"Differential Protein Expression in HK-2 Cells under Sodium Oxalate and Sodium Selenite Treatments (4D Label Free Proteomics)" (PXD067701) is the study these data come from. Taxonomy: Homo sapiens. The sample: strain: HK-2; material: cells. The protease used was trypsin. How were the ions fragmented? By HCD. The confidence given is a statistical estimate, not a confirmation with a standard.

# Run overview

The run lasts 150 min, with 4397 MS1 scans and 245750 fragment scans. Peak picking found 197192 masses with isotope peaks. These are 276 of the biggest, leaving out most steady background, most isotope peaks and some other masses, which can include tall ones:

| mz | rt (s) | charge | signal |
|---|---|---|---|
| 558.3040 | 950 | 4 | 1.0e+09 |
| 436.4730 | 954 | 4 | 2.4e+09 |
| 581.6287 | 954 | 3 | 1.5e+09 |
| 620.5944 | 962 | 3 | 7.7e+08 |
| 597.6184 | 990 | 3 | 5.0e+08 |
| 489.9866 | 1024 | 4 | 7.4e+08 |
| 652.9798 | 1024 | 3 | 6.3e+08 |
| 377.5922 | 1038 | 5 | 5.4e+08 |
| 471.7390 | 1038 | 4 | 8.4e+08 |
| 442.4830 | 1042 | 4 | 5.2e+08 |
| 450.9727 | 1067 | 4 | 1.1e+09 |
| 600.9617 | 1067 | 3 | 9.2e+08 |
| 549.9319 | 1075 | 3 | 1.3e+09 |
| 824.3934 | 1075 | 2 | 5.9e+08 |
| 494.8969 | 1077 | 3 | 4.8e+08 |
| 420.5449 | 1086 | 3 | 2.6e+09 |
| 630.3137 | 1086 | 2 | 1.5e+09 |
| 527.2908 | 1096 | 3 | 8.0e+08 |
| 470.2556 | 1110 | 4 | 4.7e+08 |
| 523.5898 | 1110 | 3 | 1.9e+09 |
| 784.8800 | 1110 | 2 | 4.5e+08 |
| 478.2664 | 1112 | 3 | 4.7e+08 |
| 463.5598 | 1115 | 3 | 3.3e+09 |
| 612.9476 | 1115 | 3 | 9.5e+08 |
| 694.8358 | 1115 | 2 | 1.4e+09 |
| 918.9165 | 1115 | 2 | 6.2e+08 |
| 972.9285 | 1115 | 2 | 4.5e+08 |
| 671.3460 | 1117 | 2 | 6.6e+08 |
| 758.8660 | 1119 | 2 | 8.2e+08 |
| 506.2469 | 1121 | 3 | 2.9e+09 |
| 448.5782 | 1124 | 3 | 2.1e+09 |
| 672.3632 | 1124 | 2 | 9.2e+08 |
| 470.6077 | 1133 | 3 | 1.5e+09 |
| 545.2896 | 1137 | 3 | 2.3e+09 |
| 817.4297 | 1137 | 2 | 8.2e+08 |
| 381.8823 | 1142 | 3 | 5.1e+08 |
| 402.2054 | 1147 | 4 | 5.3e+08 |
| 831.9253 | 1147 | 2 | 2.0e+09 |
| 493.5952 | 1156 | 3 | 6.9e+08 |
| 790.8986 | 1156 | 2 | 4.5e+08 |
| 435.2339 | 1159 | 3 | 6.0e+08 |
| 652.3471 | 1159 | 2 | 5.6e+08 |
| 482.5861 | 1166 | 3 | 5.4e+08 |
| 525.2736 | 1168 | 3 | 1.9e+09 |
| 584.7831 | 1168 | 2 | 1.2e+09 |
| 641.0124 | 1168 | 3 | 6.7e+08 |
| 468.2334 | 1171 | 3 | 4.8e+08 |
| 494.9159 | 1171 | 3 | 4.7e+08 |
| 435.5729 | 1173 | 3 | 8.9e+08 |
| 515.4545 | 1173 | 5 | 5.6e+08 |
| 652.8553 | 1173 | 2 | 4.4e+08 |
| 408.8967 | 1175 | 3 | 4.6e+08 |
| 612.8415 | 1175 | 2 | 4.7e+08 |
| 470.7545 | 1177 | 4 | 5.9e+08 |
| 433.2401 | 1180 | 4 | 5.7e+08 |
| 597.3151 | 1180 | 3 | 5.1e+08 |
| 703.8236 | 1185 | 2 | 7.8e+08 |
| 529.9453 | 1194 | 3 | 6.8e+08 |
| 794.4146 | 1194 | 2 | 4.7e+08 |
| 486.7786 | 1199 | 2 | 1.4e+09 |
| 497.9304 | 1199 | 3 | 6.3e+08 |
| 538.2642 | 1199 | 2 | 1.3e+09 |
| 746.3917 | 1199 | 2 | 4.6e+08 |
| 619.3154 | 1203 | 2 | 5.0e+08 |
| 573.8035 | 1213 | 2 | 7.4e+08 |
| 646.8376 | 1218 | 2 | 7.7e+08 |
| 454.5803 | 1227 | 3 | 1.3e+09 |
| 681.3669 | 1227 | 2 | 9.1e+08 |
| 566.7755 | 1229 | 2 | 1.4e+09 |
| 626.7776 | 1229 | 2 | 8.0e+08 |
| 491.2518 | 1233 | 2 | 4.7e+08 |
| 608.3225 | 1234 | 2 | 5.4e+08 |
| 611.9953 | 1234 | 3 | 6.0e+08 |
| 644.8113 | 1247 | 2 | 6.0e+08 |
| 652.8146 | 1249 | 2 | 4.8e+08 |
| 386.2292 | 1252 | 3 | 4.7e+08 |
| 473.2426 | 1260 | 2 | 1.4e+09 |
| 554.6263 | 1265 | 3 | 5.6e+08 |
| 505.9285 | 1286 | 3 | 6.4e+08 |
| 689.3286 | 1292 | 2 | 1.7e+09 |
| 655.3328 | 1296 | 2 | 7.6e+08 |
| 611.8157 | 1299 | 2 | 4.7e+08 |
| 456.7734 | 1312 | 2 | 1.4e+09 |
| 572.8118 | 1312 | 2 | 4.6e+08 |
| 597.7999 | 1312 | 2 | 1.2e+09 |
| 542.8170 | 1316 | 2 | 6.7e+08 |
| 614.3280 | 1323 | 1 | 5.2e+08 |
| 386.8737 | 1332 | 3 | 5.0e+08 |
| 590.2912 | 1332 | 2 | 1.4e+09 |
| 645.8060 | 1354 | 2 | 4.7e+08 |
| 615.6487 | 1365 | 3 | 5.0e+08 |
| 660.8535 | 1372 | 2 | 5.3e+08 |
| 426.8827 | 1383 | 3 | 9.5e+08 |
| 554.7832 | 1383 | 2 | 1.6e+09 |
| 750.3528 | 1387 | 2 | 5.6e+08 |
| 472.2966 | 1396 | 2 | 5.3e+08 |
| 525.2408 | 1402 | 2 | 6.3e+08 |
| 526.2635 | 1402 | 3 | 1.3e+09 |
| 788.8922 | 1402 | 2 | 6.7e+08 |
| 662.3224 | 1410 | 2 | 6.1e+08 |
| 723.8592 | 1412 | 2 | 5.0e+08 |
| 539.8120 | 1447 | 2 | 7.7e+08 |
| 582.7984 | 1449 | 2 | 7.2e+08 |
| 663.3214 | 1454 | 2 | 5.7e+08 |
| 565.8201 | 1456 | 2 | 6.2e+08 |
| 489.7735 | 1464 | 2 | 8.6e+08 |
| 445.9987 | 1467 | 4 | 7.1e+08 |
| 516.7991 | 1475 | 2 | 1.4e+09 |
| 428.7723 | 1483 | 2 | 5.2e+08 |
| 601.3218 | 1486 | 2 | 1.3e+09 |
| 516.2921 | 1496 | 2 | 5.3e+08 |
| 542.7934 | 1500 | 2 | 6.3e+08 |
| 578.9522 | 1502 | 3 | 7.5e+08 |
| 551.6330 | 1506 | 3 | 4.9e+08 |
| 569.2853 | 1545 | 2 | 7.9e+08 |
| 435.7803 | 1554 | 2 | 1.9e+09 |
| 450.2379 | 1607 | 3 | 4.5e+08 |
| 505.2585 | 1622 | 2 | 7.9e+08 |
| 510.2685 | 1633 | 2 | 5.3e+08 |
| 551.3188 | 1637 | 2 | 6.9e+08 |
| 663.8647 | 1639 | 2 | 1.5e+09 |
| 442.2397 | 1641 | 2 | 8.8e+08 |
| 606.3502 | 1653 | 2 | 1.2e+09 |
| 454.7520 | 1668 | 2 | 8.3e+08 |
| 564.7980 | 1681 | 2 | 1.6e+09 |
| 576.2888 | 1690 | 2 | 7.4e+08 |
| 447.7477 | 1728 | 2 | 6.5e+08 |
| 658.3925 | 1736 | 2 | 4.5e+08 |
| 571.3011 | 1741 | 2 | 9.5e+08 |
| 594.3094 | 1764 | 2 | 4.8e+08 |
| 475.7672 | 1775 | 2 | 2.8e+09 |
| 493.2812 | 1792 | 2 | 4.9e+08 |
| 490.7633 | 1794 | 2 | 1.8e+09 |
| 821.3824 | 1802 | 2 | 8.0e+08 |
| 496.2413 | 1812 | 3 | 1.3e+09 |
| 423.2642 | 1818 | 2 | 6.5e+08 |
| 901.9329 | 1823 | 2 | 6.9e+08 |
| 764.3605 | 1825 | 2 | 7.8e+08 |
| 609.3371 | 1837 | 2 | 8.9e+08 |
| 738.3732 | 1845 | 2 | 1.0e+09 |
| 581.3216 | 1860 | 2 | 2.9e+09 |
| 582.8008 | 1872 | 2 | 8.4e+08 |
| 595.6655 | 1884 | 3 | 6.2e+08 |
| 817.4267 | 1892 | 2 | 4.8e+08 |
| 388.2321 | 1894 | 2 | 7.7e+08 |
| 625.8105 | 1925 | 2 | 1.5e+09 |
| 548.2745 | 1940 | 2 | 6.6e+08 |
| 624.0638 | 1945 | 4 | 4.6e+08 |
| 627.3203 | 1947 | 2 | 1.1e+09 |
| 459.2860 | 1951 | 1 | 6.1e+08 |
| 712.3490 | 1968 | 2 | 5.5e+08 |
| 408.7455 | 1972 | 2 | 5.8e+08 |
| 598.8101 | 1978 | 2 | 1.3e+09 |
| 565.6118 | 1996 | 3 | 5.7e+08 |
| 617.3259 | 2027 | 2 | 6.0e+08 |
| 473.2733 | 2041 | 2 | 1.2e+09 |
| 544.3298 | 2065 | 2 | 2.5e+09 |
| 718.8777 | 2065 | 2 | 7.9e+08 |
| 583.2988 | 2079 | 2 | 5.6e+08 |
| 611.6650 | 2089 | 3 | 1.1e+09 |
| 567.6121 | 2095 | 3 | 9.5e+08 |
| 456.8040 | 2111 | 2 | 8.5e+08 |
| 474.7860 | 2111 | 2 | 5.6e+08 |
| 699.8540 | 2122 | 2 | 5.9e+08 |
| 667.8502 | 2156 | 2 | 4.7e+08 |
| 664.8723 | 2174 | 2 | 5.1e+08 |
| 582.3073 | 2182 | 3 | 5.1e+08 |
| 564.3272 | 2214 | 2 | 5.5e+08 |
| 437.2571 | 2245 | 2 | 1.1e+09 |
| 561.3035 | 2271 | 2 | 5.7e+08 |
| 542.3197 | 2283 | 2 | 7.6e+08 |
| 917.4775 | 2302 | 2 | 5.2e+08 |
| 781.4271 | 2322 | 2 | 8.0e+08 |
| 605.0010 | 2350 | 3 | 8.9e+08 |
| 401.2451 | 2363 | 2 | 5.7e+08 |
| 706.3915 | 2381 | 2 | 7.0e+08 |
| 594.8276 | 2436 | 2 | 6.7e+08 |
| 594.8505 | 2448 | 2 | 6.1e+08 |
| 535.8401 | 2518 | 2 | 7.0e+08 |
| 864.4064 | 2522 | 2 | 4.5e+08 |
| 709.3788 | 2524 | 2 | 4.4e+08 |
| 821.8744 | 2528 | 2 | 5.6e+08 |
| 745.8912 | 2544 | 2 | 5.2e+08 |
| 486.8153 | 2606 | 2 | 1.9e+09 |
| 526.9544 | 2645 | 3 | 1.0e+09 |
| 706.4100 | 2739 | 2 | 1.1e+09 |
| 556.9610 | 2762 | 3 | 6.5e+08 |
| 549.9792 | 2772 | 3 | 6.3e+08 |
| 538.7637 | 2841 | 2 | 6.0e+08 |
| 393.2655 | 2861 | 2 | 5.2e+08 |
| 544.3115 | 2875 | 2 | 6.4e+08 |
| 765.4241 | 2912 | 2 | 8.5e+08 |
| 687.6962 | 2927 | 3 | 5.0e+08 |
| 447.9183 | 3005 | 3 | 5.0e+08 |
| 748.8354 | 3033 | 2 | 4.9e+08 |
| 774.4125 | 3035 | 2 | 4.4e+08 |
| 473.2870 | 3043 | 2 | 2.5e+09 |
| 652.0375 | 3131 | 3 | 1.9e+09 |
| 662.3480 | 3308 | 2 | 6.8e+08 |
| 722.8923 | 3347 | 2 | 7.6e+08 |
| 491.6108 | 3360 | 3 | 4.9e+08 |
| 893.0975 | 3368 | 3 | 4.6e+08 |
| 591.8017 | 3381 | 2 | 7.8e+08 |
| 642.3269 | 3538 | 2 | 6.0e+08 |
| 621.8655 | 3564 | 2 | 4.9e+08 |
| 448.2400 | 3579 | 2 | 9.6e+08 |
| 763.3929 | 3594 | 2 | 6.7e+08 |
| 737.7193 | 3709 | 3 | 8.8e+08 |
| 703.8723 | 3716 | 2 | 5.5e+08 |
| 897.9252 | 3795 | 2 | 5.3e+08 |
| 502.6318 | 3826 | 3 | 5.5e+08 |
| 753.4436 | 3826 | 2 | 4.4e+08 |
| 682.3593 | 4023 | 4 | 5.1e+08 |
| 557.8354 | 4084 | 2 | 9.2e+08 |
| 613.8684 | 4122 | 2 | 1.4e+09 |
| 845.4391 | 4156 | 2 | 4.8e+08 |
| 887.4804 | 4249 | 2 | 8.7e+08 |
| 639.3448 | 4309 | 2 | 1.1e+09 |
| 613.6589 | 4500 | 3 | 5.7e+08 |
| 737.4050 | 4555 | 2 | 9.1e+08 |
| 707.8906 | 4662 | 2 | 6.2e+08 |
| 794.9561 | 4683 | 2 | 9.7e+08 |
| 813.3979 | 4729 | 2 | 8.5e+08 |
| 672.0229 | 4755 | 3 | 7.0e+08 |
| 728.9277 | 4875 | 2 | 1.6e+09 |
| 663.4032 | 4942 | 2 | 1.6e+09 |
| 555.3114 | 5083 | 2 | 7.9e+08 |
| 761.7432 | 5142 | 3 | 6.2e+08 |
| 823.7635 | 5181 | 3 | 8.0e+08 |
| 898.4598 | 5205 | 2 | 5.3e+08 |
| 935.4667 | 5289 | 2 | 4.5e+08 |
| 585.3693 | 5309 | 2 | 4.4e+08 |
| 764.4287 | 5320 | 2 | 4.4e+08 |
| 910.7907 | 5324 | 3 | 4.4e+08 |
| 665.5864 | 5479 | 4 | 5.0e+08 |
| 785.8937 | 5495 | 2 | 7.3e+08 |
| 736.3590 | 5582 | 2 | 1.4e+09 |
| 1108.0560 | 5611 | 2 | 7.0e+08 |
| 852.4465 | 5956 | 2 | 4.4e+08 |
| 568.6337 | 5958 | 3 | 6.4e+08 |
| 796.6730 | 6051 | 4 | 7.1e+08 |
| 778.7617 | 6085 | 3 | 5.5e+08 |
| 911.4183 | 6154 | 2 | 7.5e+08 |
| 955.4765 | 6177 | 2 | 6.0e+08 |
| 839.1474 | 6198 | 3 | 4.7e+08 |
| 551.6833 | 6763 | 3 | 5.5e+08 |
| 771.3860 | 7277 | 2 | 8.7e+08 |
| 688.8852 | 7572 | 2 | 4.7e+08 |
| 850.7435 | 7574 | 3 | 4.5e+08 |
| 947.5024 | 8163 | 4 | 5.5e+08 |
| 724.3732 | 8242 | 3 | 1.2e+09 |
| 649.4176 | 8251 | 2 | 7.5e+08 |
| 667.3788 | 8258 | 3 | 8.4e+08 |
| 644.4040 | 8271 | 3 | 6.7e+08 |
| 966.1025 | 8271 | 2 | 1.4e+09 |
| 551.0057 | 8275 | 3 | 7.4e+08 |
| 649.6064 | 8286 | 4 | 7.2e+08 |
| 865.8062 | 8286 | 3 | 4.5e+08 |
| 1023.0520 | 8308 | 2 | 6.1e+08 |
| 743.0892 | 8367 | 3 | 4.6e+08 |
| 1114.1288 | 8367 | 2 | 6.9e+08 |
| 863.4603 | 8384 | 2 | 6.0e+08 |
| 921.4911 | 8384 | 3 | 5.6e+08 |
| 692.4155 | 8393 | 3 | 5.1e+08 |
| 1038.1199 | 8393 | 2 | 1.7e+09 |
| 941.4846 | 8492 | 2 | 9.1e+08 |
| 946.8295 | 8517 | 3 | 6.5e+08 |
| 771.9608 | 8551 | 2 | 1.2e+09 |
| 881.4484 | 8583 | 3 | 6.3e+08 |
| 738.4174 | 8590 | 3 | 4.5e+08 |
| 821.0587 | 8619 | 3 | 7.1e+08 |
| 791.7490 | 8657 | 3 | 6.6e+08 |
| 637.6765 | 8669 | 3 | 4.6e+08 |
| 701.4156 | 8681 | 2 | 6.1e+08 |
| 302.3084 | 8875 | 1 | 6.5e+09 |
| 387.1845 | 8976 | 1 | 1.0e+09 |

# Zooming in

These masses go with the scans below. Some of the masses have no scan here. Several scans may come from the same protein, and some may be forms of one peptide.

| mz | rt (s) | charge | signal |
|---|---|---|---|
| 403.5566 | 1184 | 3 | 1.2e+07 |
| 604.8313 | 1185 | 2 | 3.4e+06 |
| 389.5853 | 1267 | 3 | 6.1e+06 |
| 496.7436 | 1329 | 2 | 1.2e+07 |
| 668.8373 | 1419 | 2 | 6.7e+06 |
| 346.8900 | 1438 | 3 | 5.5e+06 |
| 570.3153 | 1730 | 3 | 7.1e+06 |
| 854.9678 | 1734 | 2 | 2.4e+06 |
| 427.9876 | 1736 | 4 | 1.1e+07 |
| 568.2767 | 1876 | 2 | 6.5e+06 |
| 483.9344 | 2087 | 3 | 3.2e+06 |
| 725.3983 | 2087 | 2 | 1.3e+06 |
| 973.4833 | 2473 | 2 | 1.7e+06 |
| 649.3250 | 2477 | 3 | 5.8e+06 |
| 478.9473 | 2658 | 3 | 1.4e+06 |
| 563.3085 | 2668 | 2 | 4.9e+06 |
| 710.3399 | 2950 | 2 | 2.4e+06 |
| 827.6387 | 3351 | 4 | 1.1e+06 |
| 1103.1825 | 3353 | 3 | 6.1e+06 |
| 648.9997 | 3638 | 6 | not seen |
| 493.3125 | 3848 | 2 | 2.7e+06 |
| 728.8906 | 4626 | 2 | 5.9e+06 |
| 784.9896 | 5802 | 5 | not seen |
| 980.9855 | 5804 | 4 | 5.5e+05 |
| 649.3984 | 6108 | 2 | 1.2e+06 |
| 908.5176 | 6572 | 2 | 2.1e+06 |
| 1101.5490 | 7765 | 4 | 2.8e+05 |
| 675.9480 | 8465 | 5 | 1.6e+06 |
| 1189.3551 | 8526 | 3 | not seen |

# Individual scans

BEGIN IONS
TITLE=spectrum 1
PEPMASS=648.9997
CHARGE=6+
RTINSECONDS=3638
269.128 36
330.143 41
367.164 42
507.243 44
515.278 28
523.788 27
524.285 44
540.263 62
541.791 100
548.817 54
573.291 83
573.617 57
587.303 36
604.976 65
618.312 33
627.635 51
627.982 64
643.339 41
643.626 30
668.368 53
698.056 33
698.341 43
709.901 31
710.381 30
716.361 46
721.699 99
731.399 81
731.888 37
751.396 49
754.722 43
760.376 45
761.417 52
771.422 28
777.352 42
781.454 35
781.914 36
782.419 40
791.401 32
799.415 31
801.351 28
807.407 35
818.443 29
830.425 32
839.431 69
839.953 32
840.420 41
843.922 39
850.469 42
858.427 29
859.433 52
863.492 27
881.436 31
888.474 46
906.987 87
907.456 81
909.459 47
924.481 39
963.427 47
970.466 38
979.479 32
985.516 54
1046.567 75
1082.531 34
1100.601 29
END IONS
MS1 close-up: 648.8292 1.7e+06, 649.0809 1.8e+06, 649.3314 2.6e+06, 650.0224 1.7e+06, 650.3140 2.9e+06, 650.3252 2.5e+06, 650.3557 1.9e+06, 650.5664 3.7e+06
Assigned peaks:
- 507.24: b14(3+)
- 540.26: b15(3+)
- 573.29: b16(3+)
- 587.30: y9(2+)
- 604.98: y15(3+)
- 627.64: b17(3+)
- 716.36: y11(2+)
- 858.43: y14(2+)
- 859.43: b16(2+)
- 979.48: b9-17
Sequence: HQGTVTEDKNNASHVVYPVPGNLEEEEWVRPVMK
Match probability: 0.60

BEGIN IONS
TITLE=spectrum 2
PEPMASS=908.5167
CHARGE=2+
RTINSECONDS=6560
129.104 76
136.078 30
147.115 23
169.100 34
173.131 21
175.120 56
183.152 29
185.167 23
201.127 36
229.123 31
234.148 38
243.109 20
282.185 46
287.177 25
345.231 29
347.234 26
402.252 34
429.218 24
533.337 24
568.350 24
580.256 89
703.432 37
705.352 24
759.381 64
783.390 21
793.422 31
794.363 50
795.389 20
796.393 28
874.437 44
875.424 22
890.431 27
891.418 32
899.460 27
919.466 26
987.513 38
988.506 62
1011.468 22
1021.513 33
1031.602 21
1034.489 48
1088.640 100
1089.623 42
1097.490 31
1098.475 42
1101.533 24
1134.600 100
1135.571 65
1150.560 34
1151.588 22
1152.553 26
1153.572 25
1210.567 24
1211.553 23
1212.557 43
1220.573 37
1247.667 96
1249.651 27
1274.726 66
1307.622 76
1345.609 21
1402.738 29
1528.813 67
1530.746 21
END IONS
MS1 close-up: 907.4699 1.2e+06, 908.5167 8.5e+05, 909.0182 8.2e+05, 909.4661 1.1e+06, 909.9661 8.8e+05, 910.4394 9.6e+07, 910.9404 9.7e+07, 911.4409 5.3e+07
Assigned peaks:
- 129.10: y1-18
- 147.12: y1
- 173.13: a2
- 201.13: b2
- 234.15: y2
- 282.19: b3-18
- 347.23: y3
- 533.34: y5
- 1088.64: y11
- 1153.57: b11-17
- 1274.73: y12
Sequence: ISVNQWGSQLGLSVLSK
Match probability: 0.99

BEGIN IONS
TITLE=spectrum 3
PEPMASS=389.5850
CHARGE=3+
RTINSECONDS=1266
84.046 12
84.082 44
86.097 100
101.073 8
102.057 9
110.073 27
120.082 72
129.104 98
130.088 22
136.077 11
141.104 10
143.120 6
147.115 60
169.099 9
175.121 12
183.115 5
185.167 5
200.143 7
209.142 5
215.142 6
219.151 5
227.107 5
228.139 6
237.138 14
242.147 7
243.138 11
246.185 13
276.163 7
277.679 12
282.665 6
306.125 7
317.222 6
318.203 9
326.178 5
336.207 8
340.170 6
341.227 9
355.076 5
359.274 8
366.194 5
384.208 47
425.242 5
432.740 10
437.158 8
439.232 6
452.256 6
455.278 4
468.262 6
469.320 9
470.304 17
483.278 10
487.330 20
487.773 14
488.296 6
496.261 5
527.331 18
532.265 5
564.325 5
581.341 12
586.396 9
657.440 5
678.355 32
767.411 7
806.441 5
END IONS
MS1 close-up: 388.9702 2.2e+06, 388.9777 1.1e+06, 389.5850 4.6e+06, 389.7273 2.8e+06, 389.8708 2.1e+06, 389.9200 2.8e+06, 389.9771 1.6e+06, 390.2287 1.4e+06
Assigned peaks:
- 84.05: imm Q-17
- 84.08: imm K-17
- 86.10: imm L/I
- 101.07: imm Q
- 129.10: y1-18
- 130.09: y1-17
- 141.10: b3-18(2+)
- 147.12: y1
- 246.19: y2
- 282.67: b6-17(2+)
- 359.27: y3
- 469.32: y4-18
- 470.30: y4-17
- 487.33: y4
- 527.33: y10(2+)
- 564.33: b6-17
- 581.34: b6
- 586.40: y5
- 657.44: y6
Sequence: IKGPNAVQLVK
Match probability: 0.99

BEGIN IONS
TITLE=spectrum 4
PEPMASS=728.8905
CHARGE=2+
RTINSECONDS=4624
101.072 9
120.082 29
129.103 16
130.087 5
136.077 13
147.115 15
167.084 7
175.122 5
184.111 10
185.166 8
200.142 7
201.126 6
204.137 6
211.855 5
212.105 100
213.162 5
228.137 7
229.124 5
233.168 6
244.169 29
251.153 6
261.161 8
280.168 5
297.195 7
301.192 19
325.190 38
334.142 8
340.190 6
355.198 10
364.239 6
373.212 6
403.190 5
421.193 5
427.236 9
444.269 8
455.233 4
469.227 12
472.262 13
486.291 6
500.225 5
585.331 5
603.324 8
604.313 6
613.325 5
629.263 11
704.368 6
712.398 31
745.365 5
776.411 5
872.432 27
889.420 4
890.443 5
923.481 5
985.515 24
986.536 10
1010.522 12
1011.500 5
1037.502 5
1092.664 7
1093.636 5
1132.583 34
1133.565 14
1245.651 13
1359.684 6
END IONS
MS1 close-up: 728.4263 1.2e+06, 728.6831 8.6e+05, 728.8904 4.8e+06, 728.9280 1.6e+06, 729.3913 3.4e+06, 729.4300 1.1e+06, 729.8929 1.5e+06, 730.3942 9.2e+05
Assigned peaks:
- 120.08: imm F
- 129.10: y1-18
- 130.09: y1-17
- 147.12: y1
- 184.11: a2
- 200.14: NI-28 internal
- 212.11: b2
- 228.14: NI internal
- 233.17: IF-28 internal
- 244.17: y2
- 261.16: IF internal
- 297.20: a3
- 325.19: b3
- 340.19: PEI internal
- 355.20: y3-18
- 373.21: y3
- 421.19: FLC(+57.02) internal
- 444.27: a4
- 455.23: b4-17
- 472.26: b4
- 486.29: y4
- 500.23: LC(+57.02)PE internal
- 585.33: b5
- 712.40: y6
- 745.37: b6
- 872.43: y7
- 985.52: y8
- 1132.58: y9
- 1245.65: y10
- 1359.68: y11
Sequence: PNIFLC(+57.02)PEIEPK
Match probability: 0.99

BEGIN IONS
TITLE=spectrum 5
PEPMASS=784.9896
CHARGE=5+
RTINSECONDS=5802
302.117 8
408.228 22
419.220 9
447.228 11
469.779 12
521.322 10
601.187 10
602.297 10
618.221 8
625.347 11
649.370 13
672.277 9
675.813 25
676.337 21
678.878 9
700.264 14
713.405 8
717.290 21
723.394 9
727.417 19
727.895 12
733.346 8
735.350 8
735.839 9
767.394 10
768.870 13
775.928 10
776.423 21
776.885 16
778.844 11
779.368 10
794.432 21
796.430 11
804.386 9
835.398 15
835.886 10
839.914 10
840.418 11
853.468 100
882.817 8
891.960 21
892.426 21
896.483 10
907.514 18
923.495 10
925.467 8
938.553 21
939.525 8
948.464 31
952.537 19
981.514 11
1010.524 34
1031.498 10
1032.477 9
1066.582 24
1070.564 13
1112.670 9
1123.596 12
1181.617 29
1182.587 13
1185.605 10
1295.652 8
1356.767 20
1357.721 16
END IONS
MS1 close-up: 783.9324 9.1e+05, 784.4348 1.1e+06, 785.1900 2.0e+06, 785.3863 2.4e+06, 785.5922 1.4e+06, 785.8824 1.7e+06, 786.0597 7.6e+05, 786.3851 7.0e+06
Assigned peaks:
- 602.30: y10(2+)
- 625.35: y5
- 675.81: y11(2+)
- 768.87: y12(2+)
- 778.84: b13(2+)
- 794.43: y7-17
- 804.39: y13(2+)
- 835.40: b14(2+)
- 839.91: y14(2+)
- 840.42: y14(2+)+i
- 925.47: y8
- 948.46: b16(2+)
- 1031.50: b18-18(2+)
- 1070.56: y9-18
Sequence: DLHEDNVTEQTHHIIIPSYAAWFDYNSVHAIER
Match probability: 0.90

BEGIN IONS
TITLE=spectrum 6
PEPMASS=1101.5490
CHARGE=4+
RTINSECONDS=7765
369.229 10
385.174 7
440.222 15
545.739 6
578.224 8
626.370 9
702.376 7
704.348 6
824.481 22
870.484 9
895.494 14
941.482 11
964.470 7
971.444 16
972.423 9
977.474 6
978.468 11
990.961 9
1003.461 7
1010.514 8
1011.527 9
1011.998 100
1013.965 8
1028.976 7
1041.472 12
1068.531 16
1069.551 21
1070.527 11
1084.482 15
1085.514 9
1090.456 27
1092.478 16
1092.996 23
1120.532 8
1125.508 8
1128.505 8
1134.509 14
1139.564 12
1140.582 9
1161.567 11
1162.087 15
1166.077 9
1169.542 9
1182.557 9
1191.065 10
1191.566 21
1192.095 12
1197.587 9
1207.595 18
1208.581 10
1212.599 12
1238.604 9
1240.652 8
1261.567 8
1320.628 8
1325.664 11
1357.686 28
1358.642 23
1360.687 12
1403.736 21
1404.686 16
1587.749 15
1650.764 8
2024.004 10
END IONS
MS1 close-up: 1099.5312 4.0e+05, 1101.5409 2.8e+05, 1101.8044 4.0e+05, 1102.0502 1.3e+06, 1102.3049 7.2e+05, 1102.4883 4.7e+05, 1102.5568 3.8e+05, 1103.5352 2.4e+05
Assigned peaks:
- 626.37: y5
- 895.49: y8
- 990.96: b16(2+)
- 1010.51: y9
- 1012.00: y19(2+)
- 1041.47: b17(2+)
- 1068.53: y20(2+)
- 1125.51: b18-18(2+)
- 1128.51: y30(3+)
- 1134.51: b18(2+)
- 1139.56: y10
- 1161.57: y21(2+)
- 1182.56: b19-17(2+)
- 1191.07: b19(2+)
- 1191.57: b19(2+)+i
- 1240.65: b10
- 1325.66: y12
- 1403.74: b11
Sequence: DKQVLLHWGYYPDSYDTWIPASEIEASVEDAPTPEKPR
Match probability: 0.90

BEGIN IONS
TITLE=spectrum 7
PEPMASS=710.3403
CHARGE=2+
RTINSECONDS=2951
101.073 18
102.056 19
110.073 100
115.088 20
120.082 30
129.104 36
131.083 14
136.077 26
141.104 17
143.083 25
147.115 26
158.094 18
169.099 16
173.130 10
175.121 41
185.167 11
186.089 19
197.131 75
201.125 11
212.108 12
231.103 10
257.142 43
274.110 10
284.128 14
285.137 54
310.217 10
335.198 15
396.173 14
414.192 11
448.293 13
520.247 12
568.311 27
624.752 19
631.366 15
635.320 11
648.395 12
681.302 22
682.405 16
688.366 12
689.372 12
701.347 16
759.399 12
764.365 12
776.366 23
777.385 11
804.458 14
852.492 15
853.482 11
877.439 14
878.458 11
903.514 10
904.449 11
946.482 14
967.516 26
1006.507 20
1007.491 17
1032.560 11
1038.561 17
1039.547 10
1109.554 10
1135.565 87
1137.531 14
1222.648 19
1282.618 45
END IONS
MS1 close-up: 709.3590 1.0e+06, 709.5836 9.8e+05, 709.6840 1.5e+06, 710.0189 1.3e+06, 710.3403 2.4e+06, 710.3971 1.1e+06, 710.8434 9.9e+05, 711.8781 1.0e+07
Assigned peaks:
- 102.06: imm E
- 110.07: imm H
- 120.08: imm F
- 158.09: y1-17
- 175.12: y1
- 257.14: a2
- 285.14: b2
- 396.17: b3-18
- 635.32: y5
- 701.35: p-18(2+)
- 764.37: y6
- 877.44: y7
- 1006.51: y8
- 1282.62: y10
Sequence: HFEELETIMDR
Match probability: 0.99
Further peaks fit a co-eluting peptide: AASADSTTEGTPADGFTVLSTK, 3+, precursor 709.69. Ions: b2 143.08, y1 147.12, y3 335.20, y6 648.40, y8 852.49, y9 967.52, y10 1038.56

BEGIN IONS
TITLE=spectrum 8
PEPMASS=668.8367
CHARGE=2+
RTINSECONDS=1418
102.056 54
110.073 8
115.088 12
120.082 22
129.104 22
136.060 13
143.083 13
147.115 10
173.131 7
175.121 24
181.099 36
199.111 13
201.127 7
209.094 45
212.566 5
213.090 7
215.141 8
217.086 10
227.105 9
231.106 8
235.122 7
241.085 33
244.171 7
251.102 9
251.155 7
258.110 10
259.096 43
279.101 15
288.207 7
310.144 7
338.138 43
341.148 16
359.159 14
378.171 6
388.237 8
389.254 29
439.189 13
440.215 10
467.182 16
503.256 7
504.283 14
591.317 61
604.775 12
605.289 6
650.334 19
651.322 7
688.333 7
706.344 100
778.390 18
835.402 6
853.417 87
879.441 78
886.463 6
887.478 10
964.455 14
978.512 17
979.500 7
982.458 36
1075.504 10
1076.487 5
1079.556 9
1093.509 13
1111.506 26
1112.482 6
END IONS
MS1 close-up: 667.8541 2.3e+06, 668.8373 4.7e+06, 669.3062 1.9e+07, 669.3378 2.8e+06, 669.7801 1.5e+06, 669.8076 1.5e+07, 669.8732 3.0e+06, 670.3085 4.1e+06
Assigned peaks:
- 115.09: a2
- 120.08: imm F
- 143.08: b2
- 175.12: y1
- 258.11: b3
- 341.15: b4-18
- 359.16: b4
- 388.24: y3
- 440.22: b5-18
- 503.26: y4
- 650.33: y5
- 778.39: y6
- 879.44: y7
- 978.51: y8
- 1079.56: y9
Sequence: AADTVTQFDNVR
Match probability: 0.99

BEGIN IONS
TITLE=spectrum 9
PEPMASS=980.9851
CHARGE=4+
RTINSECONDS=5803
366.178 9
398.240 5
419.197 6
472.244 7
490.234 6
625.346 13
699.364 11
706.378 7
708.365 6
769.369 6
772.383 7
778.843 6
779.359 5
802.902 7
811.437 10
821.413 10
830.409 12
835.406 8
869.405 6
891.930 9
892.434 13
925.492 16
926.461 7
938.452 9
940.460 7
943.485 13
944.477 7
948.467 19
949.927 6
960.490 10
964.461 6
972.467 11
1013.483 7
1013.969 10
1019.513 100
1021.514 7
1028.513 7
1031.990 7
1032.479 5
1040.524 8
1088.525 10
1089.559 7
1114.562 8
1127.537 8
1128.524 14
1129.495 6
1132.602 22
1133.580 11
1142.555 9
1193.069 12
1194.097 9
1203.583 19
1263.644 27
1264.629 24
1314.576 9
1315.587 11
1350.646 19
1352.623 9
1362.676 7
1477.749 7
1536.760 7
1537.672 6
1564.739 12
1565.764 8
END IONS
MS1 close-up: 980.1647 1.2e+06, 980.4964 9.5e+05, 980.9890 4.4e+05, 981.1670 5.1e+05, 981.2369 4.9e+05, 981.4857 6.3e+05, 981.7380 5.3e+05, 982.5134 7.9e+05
The same neutral mass as scan 5, at another charge and at about the same time. The peaks in common include scan 5's b13(2+), b16(2+) and y5.
Assigned peaks:
- 366.18: b3
- 419.20: PSYA internal
- 490.23: PSYAA internal
- 625.35: y5
- 778.84: b13(2+)
- 811.44: y7
- 891.93: b15(2+)
- 892.43: b15(2+)+i
- 925.49: y8
- 948.47: b16(2+)
- 1013.48: y17(2+)
- 1031.99: b18-17(2+)
- 1040.52: b18(2+)
- 1193.07: b21(2+)
- 1203.58: y10
- 1350.65: y11
Sequence: DLHEDNVTEQTHHIIIPSYAAWFDYNSVHAIER
Match probability: 0.90

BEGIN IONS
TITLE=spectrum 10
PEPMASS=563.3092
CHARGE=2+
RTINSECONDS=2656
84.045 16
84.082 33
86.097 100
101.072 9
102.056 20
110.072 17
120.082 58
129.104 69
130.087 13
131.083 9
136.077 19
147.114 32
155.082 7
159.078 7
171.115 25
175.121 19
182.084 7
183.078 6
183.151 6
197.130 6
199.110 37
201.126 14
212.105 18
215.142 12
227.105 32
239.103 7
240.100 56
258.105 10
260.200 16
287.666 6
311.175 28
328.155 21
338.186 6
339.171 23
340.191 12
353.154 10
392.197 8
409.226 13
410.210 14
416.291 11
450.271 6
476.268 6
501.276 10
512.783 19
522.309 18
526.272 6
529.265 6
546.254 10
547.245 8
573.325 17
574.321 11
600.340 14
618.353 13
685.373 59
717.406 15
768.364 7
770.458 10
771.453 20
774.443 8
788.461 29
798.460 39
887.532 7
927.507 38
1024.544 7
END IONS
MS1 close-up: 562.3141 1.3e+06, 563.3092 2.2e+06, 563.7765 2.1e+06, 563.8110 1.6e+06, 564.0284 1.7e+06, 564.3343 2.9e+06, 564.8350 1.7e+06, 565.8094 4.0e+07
Assigned peaks:
- 84.05: imm E-18
- 86.10: imm L/I
- 102.06: imm E
- 136.08: imm Y
- 171.12: a2
- 175.12: y1
- 199.11: b2
- 328.16: b3
- 338.19: y2
- 340.19: PEI internal
- 392.20: y3-17
- 409.23: y3
- 512.78: y8(2+)
- 522.31: y4
- 685.37: y5
- 798.46: y6
- 927.51: y7
Sequence: TPEIYLAYR
Match probability: 0.99

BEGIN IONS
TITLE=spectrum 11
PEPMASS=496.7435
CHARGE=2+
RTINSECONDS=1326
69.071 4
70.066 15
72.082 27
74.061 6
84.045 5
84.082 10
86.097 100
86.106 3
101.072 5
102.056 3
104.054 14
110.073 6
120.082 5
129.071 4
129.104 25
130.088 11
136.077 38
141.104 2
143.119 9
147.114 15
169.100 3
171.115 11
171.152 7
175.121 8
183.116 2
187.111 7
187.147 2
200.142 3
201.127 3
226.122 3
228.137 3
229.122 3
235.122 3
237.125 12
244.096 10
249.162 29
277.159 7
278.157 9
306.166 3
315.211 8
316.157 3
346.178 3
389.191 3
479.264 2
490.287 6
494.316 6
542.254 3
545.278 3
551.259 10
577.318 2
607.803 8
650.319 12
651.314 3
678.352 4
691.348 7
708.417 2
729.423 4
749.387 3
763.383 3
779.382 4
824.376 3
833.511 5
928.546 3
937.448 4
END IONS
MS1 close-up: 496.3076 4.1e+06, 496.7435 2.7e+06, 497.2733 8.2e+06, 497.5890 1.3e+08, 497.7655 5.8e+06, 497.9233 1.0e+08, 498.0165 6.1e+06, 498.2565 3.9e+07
Assigned peaks:
- 72.08: imm V
- 86.10: imm L/I
- 101.07: a2
- 104.05: imm M
- 175.12: y1
- 244.10: b3
- 306.17: y2
- 490.29: y4
- 650.32: y5
- 749.39: y6
Sequence: AGDVC(+57.02)AIMR
Match probability: 0.65

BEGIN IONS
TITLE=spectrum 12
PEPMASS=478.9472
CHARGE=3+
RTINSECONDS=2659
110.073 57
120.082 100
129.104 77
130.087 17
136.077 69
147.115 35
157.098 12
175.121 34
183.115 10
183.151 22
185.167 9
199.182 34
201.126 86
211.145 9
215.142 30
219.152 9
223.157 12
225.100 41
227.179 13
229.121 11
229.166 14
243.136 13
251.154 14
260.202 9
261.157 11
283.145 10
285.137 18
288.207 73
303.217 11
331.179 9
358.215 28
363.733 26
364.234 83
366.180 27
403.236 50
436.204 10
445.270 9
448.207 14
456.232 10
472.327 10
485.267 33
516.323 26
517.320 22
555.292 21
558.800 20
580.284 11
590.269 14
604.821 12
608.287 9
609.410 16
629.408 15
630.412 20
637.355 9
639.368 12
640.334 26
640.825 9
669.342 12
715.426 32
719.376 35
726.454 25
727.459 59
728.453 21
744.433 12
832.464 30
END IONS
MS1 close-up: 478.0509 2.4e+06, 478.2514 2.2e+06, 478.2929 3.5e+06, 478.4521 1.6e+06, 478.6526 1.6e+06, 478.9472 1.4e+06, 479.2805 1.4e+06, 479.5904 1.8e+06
Assigned peaks:
- 110.07: imm H
- 175.12: y1
- 199.18: a2
- 227.18: b2
- 403.24: y7-18(2+)
- 472.33: y4
- 555.29: y10(2+)
- 604.82: y11(2+)
Sequence: LLVGNDDVHIIAR
Match probability: 0.90

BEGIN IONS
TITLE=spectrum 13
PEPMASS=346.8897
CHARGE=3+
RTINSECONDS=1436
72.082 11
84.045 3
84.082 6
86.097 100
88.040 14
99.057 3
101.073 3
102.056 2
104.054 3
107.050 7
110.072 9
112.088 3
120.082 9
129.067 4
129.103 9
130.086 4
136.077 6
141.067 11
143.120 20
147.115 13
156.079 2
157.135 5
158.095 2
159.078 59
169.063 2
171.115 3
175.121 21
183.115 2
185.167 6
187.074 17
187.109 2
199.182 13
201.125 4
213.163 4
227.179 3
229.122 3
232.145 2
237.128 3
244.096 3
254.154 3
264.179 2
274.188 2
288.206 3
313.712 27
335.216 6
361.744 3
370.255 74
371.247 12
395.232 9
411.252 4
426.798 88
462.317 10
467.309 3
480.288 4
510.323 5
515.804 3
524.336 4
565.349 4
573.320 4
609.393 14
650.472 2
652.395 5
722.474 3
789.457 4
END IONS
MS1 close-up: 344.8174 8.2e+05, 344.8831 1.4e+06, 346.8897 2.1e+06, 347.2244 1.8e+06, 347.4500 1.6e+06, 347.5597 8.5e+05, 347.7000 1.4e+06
Assigned peaks:
- 72.08: imm V
- 86.10: imm L/I
- 88.04: a1
- 112.09: imm R-17
- 158.10: y1-17
- 159.08: a2
- 169.06: b2-18
- 175.12: y1
- 185.17: IV-28 internal
- 187.07: b2
- 199.18: LI-28 internal
- 213.16: IV internal
- 227.18: LI internal
- 264.18: y4(2+)
- 274.19: y2
- 313.71: y5(2+)
- 361.74: y6-17(2+)
- 370.26: y6(2+)
- 371.25: y3
- 395.23: b4-18
- 426.80: y7(2+)
- 462.32: y8(2+)
- 510.32: y4-17
- 609.39: y5-17
- 722.47: y6-17
Sequence: DALIVRPVR
Match probability: 0.99

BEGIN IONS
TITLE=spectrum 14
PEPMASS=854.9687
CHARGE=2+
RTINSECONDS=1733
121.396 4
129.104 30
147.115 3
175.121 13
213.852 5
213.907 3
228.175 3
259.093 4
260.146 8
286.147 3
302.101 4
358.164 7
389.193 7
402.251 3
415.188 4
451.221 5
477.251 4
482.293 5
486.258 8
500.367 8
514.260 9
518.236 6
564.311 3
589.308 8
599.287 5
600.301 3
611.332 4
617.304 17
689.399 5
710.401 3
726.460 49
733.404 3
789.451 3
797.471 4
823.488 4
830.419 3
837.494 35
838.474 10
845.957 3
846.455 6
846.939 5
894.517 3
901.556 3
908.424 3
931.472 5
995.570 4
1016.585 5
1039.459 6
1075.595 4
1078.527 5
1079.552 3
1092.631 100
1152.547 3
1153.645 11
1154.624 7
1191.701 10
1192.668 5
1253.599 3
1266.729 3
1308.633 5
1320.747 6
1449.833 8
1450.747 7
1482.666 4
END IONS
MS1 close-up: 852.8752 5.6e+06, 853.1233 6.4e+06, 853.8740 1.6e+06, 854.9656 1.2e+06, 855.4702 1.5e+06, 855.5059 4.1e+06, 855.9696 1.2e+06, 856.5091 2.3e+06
Assigned peaks:
- 175.12: y1
- 260.15: b2
- 358.16: EEV internal
- 389.19: b3
- 482.29: y4
- 518.24: b4
- 589.31: a5
- 599.29: b5-18
- 611.33: y5
- 617.30: b5
- 710.40: y6
- 789.45: y14(2+)
- 823.49: y7
- 845.96: p-18(2+)
- 846.46: p-17(2+)
- 894.52: y8
- 995.57: y9
- 1075.60: y10-17
- 1092.63: y10
- 1191.70: y11
- 1320.75: y12
Sequence: MKEEVPTALVEAHVR
Match probability: 0.99

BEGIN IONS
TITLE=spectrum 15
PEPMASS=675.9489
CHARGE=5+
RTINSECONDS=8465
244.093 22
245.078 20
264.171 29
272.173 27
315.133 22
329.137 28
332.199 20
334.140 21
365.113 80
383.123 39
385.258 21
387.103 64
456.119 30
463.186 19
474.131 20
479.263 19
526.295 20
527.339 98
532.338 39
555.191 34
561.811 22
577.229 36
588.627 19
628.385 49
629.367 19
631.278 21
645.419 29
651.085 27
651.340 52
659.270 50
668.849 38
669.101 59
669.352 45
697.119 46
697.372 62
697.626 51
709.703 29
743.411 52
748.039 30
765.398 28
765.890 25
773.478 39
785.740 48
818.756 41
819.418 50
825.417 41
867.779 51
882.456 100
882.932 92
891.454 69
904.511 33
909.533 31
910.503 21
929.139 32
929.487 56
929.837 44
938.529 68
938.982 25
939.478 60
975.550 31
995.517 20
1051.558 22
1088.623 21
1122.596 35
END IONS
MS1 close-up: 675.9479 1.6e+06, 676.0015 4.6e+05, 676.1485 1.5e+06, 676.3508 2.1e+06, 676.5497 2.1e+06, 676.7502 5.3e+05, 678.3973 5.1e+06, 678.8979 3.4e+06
Assigned peaks:
- 245.08: b2
- 264.17: y5(2+)
- 315.13: NAE internal
- 332.20: LAF internal
- 387.10: b3-18
- 474.13: b4-18
- 479.26: LDHL internal
- 527.34: y5
- 588.63: y16(3+)
- 628.39: y6
- 709.70: y19(3+)
- 743.41: y7
- 748.04: y20(3+)
- 785.74: y21(3+)
- 818.76: y22(3+)
- 867.78: y23(3+)
- 891.45: y24(3+)
- 938.98: y17(2+)
- 995.52: y18(2+)
Sequence: EDC(+57.02)SVLAFVLDHLLPHTQNAEDKDTPALAR
Match probability: 0.90

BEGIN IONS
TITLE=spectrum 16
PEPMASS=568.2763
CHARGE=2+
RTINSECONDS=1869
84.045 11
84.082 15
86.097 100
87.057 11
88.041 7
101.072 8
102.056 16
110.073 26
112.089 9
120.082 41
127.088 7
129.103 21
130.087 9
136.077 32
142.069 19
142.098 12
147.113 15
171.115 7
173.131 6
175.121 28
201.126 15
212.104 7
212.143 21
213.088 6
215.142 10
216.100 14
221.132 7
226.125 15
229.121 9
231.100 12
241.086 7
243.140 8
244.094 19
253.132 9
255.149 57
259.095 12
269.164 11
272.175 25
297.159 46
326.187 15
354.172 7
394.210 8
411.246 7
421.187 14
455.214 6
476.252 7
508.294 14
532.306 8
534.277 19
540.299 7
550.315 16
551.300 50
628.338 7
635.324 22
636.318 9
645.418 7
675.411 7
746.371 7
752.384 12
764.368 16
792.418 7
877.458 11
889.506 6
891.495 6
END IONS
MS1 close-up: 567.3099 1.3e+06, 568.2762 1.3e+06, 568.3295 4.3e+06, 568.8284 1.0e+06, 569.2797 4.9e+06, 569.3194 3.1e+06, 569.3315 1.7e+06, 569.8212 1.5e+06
Against scan 7, the neutral mass is about 284.13 Da lighter. Recurring here: scan 7's y1, y5, y6 and y7.
Assigned peaks:
- 84.05: imm E-18
- 86.10: imm L/I
- 88.04: imm D
- 102.06: a1
- 112.09: imm R-17
- 175.12: y1
- 231.10: a2
- 241.09: b2-18
- 259.10: b2
- 354.17: b3-18
- 421.19: y3
- 534.28: y4
- 635.32: y5
- 764.37: y6
- 877.46: y7
Sequence: EELETIMDR
Match probability: 0.99

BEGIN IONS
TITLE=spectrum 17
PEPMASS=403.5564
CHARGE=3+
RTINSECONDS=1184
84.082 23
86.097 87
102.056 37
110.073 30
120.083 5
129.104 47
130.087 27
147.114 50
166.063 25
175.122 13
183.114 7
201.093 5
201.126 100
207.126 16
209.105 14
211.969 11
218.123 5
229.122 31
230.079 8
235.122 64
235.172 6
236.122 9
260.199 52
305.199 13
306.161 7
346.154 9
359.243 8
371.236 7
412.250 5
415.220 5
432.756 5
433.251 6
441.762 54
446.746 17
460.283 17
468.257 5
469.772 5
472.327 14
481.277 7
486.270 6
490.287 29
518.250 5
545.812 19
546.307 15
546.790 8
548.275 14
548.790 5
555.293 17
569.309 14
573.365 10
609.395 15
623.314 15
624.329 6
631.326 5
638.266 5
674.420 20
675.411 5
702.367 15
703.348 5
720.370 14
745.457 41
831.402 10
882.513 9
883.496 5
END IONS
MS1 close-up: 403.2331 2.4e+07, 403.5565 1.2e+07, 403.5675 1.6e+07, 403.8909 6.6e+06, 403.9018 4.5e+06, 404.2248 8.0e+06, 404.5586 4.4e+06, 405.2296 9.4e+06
Relative to scan 12, this peptide measures about 226.17 Da lighter. Shared peaks include scan 12's y1, y4 and y10(2+).
Assigned peaks:
- 86.10: imm L/I
- 110.07: imm H
- 129.10: a2
- 175.12: y1
- 305.20: y5(2+)
- 359.24: y3
- 412.25: y7(2+)
- 472.33: y4
- 546.79: y10-17(2+)
- 555.29: y10(2+)
- 609.40: y5
Sequence: VGNDDVHIIAR
Match probability: 0.85

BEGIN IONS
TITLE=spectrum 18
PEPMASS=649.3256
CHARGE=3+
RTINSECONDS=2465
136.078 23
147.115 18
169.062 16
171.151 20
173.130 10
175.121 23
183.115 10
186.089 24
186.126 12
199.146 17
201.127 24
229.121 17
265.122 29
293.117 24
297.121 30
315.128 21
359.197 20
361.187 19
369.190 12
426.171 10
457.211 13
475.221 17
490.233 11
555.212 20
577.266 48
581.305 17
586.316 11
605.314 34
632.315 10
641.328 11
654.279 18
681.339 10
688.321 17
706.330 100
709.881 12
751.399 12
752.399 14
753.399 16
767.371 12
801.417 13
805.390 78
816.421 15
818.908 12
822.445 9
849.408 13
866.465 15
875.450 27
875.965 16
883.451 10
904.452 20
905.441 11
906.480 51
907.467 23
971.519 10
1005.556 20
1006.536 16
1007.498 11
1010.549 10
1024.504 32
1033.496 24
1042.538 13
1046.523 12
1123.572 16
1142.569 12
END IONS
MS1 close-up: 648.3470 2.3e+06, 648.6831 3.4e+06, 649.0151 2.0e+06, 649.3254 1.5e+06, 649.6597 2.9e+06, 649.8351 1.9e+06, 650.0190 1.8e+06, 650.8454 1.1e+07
Assigned peaks:
- 169.06: b2-18
- 175.12: y1
- 297.12: b3-18
- 315.13: b3
- 361.19: y3
- 426.17: b4-18
- 490.23: y4
- 555.21: b5-18
- 577.27: y5
- 581.31: y10(2+)
- 654.28: b6-18
- 767.37: b7-18
- 805.39: y7
- 816.42: y14(2+)
- 904.45: y8
- 1024.50: b9-18
- 1033.50: y9
- 1042.54: b9
- 1123.57: b10-18
Sequence: EGQEEVLKEVVESEGER
Match probability: 0.90

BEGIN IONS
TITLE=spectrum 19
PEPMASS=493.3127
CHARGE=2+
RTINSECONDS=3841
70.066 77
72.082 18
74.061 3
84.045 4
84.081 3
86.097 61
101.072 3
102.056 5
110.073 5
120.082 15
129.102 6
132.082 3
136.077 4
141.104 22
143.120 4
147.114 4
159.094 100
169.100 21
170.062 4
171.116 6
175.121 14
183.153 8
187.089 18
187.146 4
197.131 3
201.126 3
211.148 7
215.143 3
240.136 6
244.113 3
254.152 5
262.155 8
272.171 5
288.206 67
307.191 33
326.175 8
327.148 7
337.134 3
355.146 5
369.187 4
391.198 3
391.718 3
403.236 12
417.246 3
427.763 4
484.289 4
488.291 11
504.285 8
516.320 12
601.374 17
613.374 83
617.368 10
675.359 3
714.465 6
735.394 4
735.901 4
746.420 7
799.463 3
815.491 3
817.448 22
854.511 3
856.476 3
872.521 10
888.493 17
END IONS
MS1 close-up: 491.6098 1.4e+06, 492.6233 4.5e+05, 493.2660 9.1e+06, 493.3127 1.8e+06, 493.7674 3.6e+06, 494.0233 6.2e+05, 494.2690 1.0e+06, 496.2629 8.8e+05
Assigned peaks:
- 74.06: imm T
- 84.05: imm E-18
- 86.10: imm L/I
- 102.06: imm E
- 143.12: a2
- 171.12: b2
- 175.12: y1
- 254.15: b3-18
- 288.21: y2
- 417.25: y3
- 427.76: y8-18(2+)
- 488.29: y4
- 601.37: y5
- 714.47: y6
- 815.49: y7
- 854.51: y8-18
- 872.52: y8
Sequence: IGTLLAELR
Match probability: 0.99

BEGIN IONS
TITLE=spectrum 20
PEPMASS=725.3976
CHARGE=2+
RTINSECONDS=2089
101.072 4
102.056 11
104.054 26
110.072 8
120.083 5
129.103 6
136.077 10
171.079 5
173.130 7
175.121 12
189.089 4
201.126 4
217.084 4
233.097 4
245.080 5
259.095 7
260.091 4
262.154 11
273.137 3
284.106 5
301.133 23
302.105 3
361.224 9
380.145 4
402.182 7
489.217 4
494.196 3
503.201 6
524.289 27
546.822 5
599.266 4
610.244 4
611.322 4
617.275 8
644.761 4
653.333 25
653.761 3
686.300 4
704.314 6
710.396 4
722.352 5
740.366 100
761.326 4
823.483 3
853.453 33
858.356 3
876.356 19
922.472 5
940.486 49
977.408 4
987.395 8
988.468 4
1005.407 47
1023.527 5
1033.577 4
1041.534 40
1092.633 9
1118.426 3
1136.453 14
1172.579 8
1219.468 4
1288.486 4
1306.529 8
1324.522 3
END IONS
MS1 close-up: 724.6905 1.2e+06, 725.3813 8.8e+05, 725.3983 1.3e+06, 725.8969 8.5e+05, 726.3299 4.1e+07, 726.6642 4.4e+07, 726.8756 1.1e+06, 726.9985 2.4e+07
Compared with scan 14, this peptide measures about 259.14 Da lighter. Recurring here: that scan's y1, y5, y6, y7 and y10. Shifted by that mass: scan 14's b4 to 259.10 (b2 here).
Assigned peaks:
- 102.06: a1
- 110.07: imm H
- 175.12: y1
- 259.10: b2
- 546.82: y10(2+)
- 611.32: y5
- 710.40: y6
- 823.48: y7
- 1092.63: y10
Sequence: EEVPTALVEAHVR
Match probability: 0.90

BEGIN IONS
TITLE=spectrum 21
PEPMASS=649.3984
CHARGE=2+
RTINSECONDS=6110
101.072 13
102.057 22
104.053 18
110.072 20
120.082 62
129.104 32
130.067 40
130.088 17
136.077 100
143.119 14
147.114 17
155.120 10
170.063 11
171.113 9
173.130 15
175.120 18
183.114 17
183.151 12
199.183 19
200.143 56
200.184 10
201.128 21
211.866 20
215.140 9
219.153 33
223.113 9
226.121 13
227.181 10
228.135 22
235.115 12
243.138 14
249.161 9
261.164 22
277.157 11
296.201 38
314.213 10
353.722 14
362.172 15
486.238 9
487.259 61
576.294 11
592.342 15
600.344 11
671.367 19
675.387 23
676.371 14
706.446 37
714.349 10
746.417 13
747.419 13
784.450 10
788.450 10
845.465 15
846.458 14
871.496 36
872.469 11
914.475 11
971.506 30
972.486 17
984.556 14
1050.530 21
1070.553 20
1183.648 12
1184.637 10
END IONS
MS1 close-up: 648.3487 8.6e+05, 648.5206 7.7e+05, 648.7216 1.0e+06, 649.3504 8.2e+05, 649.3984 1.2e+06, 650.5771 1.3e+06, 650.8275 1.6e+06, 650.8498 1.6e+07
Assigned peaks:
- 102.06: imm E
- 129.10: y1-18
- 130.09: y1-17
- 147.11: y1
- 173.13: a2
- 183.11: b2-18
- 201.13: b2
- 296.20: b3-18
- 314.21: b3
- 487.26: y4
- 600.34: y5
- 671.37: y6
- 784.45: y7
- 871.50: y8
- 984.56: y9
Sequence: LSLISIALPENK
Match probability: 0.99

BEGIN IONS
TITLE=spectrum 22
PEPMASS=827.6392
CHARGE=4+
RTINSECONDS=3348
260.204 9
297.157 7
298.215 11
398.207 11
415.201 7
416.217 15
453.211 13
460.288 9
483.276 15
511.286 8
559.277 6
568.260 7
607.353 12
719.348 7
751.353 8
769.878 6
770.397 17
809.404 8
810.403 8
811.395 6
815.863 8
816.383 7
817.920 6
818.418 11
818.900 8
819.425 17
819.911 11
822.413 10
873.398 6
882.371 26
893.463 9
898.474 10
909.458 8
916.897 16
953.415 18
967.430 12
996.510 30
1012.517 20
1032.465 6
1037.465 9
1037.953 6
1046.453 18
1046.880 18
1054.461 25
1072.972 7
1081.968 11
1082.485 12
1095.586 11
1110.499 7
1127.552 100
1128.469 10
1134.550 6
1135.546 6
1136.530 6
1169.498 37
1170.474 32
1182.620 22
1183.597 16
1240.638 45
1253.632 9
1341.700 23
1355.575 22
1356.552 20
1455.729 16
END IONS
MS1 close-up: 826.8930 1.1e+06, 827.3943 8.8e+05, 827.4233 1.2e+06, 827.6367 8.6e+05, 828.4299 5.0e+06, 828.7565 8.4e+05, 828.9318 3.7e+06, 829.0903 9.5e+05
Assigned peaks:
- 751.35: y13(2+)
- 815.86: y14(2+)
- 873.40: y15(2+)
- 916.90: y16(2+)
- 967.43: y17(2+)
- 1032.47: b11
- 1037.47: y19-18(2+)
- 1037.95: y19-17(2+)
- 1046.45: y19(2+)
- 1072.97: y20-18(2+)
- 1081.97: y20(2+)
- 1127.55: b12-18
Sequence: ADPAFGLESSGIAGTTSDEPERIEESGNDEAR
Match probability: 0.90

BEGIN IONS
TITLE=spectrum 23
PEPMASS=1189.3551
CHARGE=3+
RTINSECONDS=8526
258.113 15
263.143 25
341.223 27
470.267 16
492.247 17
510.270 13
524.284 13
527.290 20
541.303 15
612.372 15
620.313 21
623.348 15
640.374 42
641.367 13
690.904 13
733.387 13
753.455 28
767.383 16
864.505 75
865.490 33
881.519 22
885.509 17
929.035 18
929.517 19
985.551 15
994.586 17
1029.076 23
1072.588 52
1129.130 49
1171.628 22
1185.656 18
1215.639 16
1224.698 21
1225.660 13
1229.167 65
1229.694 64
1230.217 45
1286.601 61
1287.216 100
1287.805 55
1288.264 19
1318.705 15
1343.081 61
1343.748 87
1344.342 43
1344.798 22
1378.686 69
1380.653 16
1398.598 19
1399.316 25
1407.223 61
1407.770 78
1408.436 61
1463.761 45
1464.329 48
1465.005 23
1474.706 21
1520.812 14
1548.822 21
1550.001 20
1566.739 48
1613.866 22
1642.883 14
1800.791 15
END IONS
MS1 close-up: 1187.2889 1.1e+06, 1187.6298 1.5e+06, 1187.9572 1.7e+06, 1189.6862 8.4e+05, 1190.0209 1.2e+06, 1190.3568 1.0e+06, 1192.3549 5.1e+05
Assigned peaks:
- 341.22: b3
- 470.27: b4
- 527.29: b5
- 612.37: a6
- 623.35: b6-17
- 640.37: b6
- 690.90: y13(2+)
- 753.46: b7
- 864.51: y16(2+)
- 881.52: b8
- 885.51: y9
- 929.04: y17(2+)
- 985.55: y18(2+)
- 994.59: b9
- 1029.08: y19(2+)
- 1072.59: y20(2+)
- 1129.13: y21(2+)
- 1185.66: y22(2+)
- 1224.70: y12
Sequence: VLQEGLLQLDSILSSLEPLHRPIESPGGSVLLR
Match probability: 0.99

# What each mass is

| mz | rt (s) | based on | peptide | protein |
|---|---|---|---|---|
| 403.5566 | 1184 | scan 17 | VGNDDVHIIAR | HUWE1 |
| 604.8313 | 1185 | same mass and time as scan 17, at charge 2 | VGNDDVHIIAR | HUWE1 |
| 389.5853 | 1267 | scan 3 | IKGPNAVQLVK | HUWE1 |
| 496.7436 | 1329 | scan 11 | AGDVC(+57.02)AIMR (uncertain) | SMARCC2, if the peptide is right |
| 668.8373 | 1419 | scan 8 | AADTVTQFDNVR | SMARCC2 |
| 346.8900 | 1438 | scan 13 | DALIVRPVR | ADPGK |
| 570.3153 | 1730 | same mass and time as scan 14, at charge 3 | MKEEVPTALVEAHVR | SMARCC2 |
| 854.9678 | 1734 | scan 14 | MKEEVPTALVEAHVR | SMARCC2 |
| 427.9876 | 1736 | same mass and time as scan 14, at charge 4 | MKEEVPTALVEAHVR | SMARCC2 |
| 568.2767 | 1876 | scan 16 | EELETIMDR | SMARCC2 (or a close relative) |
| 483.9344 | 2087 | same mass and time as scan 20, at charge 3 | EEVPTALVEAHVR | SMARCC2 |
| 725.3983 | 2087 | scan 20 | EEVPTALVEAHVR | SMARCC2 |
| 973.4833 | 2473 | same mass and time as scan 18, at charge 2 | EGQEEVLKEVVESEGER | SMARCC2 |
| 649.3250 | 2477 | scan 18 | EGQEEVLKEVVESEGER | SMARCC2 |
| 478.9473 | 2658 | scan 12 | LLVGNDDVHIIAR | HUWE1 |
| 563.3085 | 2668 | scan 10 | TPEIYLAYR | SMARCC2 (or a close relative) |
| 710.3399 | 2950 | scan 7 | HFEELETIMDR | SMARCC2 (or a close relative) |
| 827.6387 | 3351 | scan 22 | ADPAFGLESSGIAGTTSDEPERIEESGNDEAR | SMARCC2 |
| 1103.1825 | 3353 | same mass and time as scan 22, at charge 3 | ADPAFGLESSGIAGTTSDEPERIEESGNDEAR | SMARCC2 |
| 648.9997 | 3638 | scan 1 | HQGTVTEDKNNASHVVYPVPGNLEEEEWVRPVMK (uncertain) | SMARCC2, if the peptide is right |
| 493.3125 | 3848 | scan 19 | IGTLLAELR | HUWE1 |
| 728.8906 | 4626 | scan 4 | PNIFLC(+57.02)PEIEPK | SMARCC2 |
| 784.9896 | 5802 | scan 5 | DLHEDNVTEQTHHIIIPSYAAWFDYNSVHAIER | SMARCC2 |
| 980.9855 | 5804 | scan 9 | DLHEDNVTEQTHHIIIPSYAAWFDYNSVHAIER | SMARCC2 |
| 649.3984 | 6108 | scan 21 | LSLISIALPENK | HUWE1 |
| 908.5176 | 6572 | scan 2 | ISVNQWGSQLGLSVLSK | HUWE1 |
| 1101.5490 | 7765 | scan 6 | DKQVLLHWGYYPDSYDTWIPASEIEASVEDAPTPEKPR | SMARCC2 |
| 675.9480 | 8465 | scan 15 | EDC(+57.02)SVLAFVLDHLLPHTQNAEDKDTPALAR | HUWE1 |
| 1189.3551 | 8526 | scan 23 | VLQEGLLQLDSILSSLEPLHRPIESPGGSVLLR | HUWE1 |

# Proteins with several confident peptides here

- Scans 2, 3, 12, 15, 17, 19, 21 and 23: 8 peptides of E3 ubiquitin-protein ligase HUWE1 (HUWE1, Q7Z6Z7). These scans cover residues 840-872, 920-936, 1916-1926, 2104-2133, 2606-2618, 3457-3468 and 3638-3646 of its 4374 residues.
- Scans 4, 5, 6, 7, 8, 9, 10, 14, 16, 18, 20 and 22: 11 peptides of SWI/SNF complex subunit SMARCC2 (SMARCC2, Q8TAQ2). These scans cover residues 17-28, 140-151, 198-235, 411-443, 458-466, 703-717, 729-760, 829-845 and 905-915 of its 1214 residues. 3 of the peptides could also come from a close relative. Scans 1 and 11 may belong here too.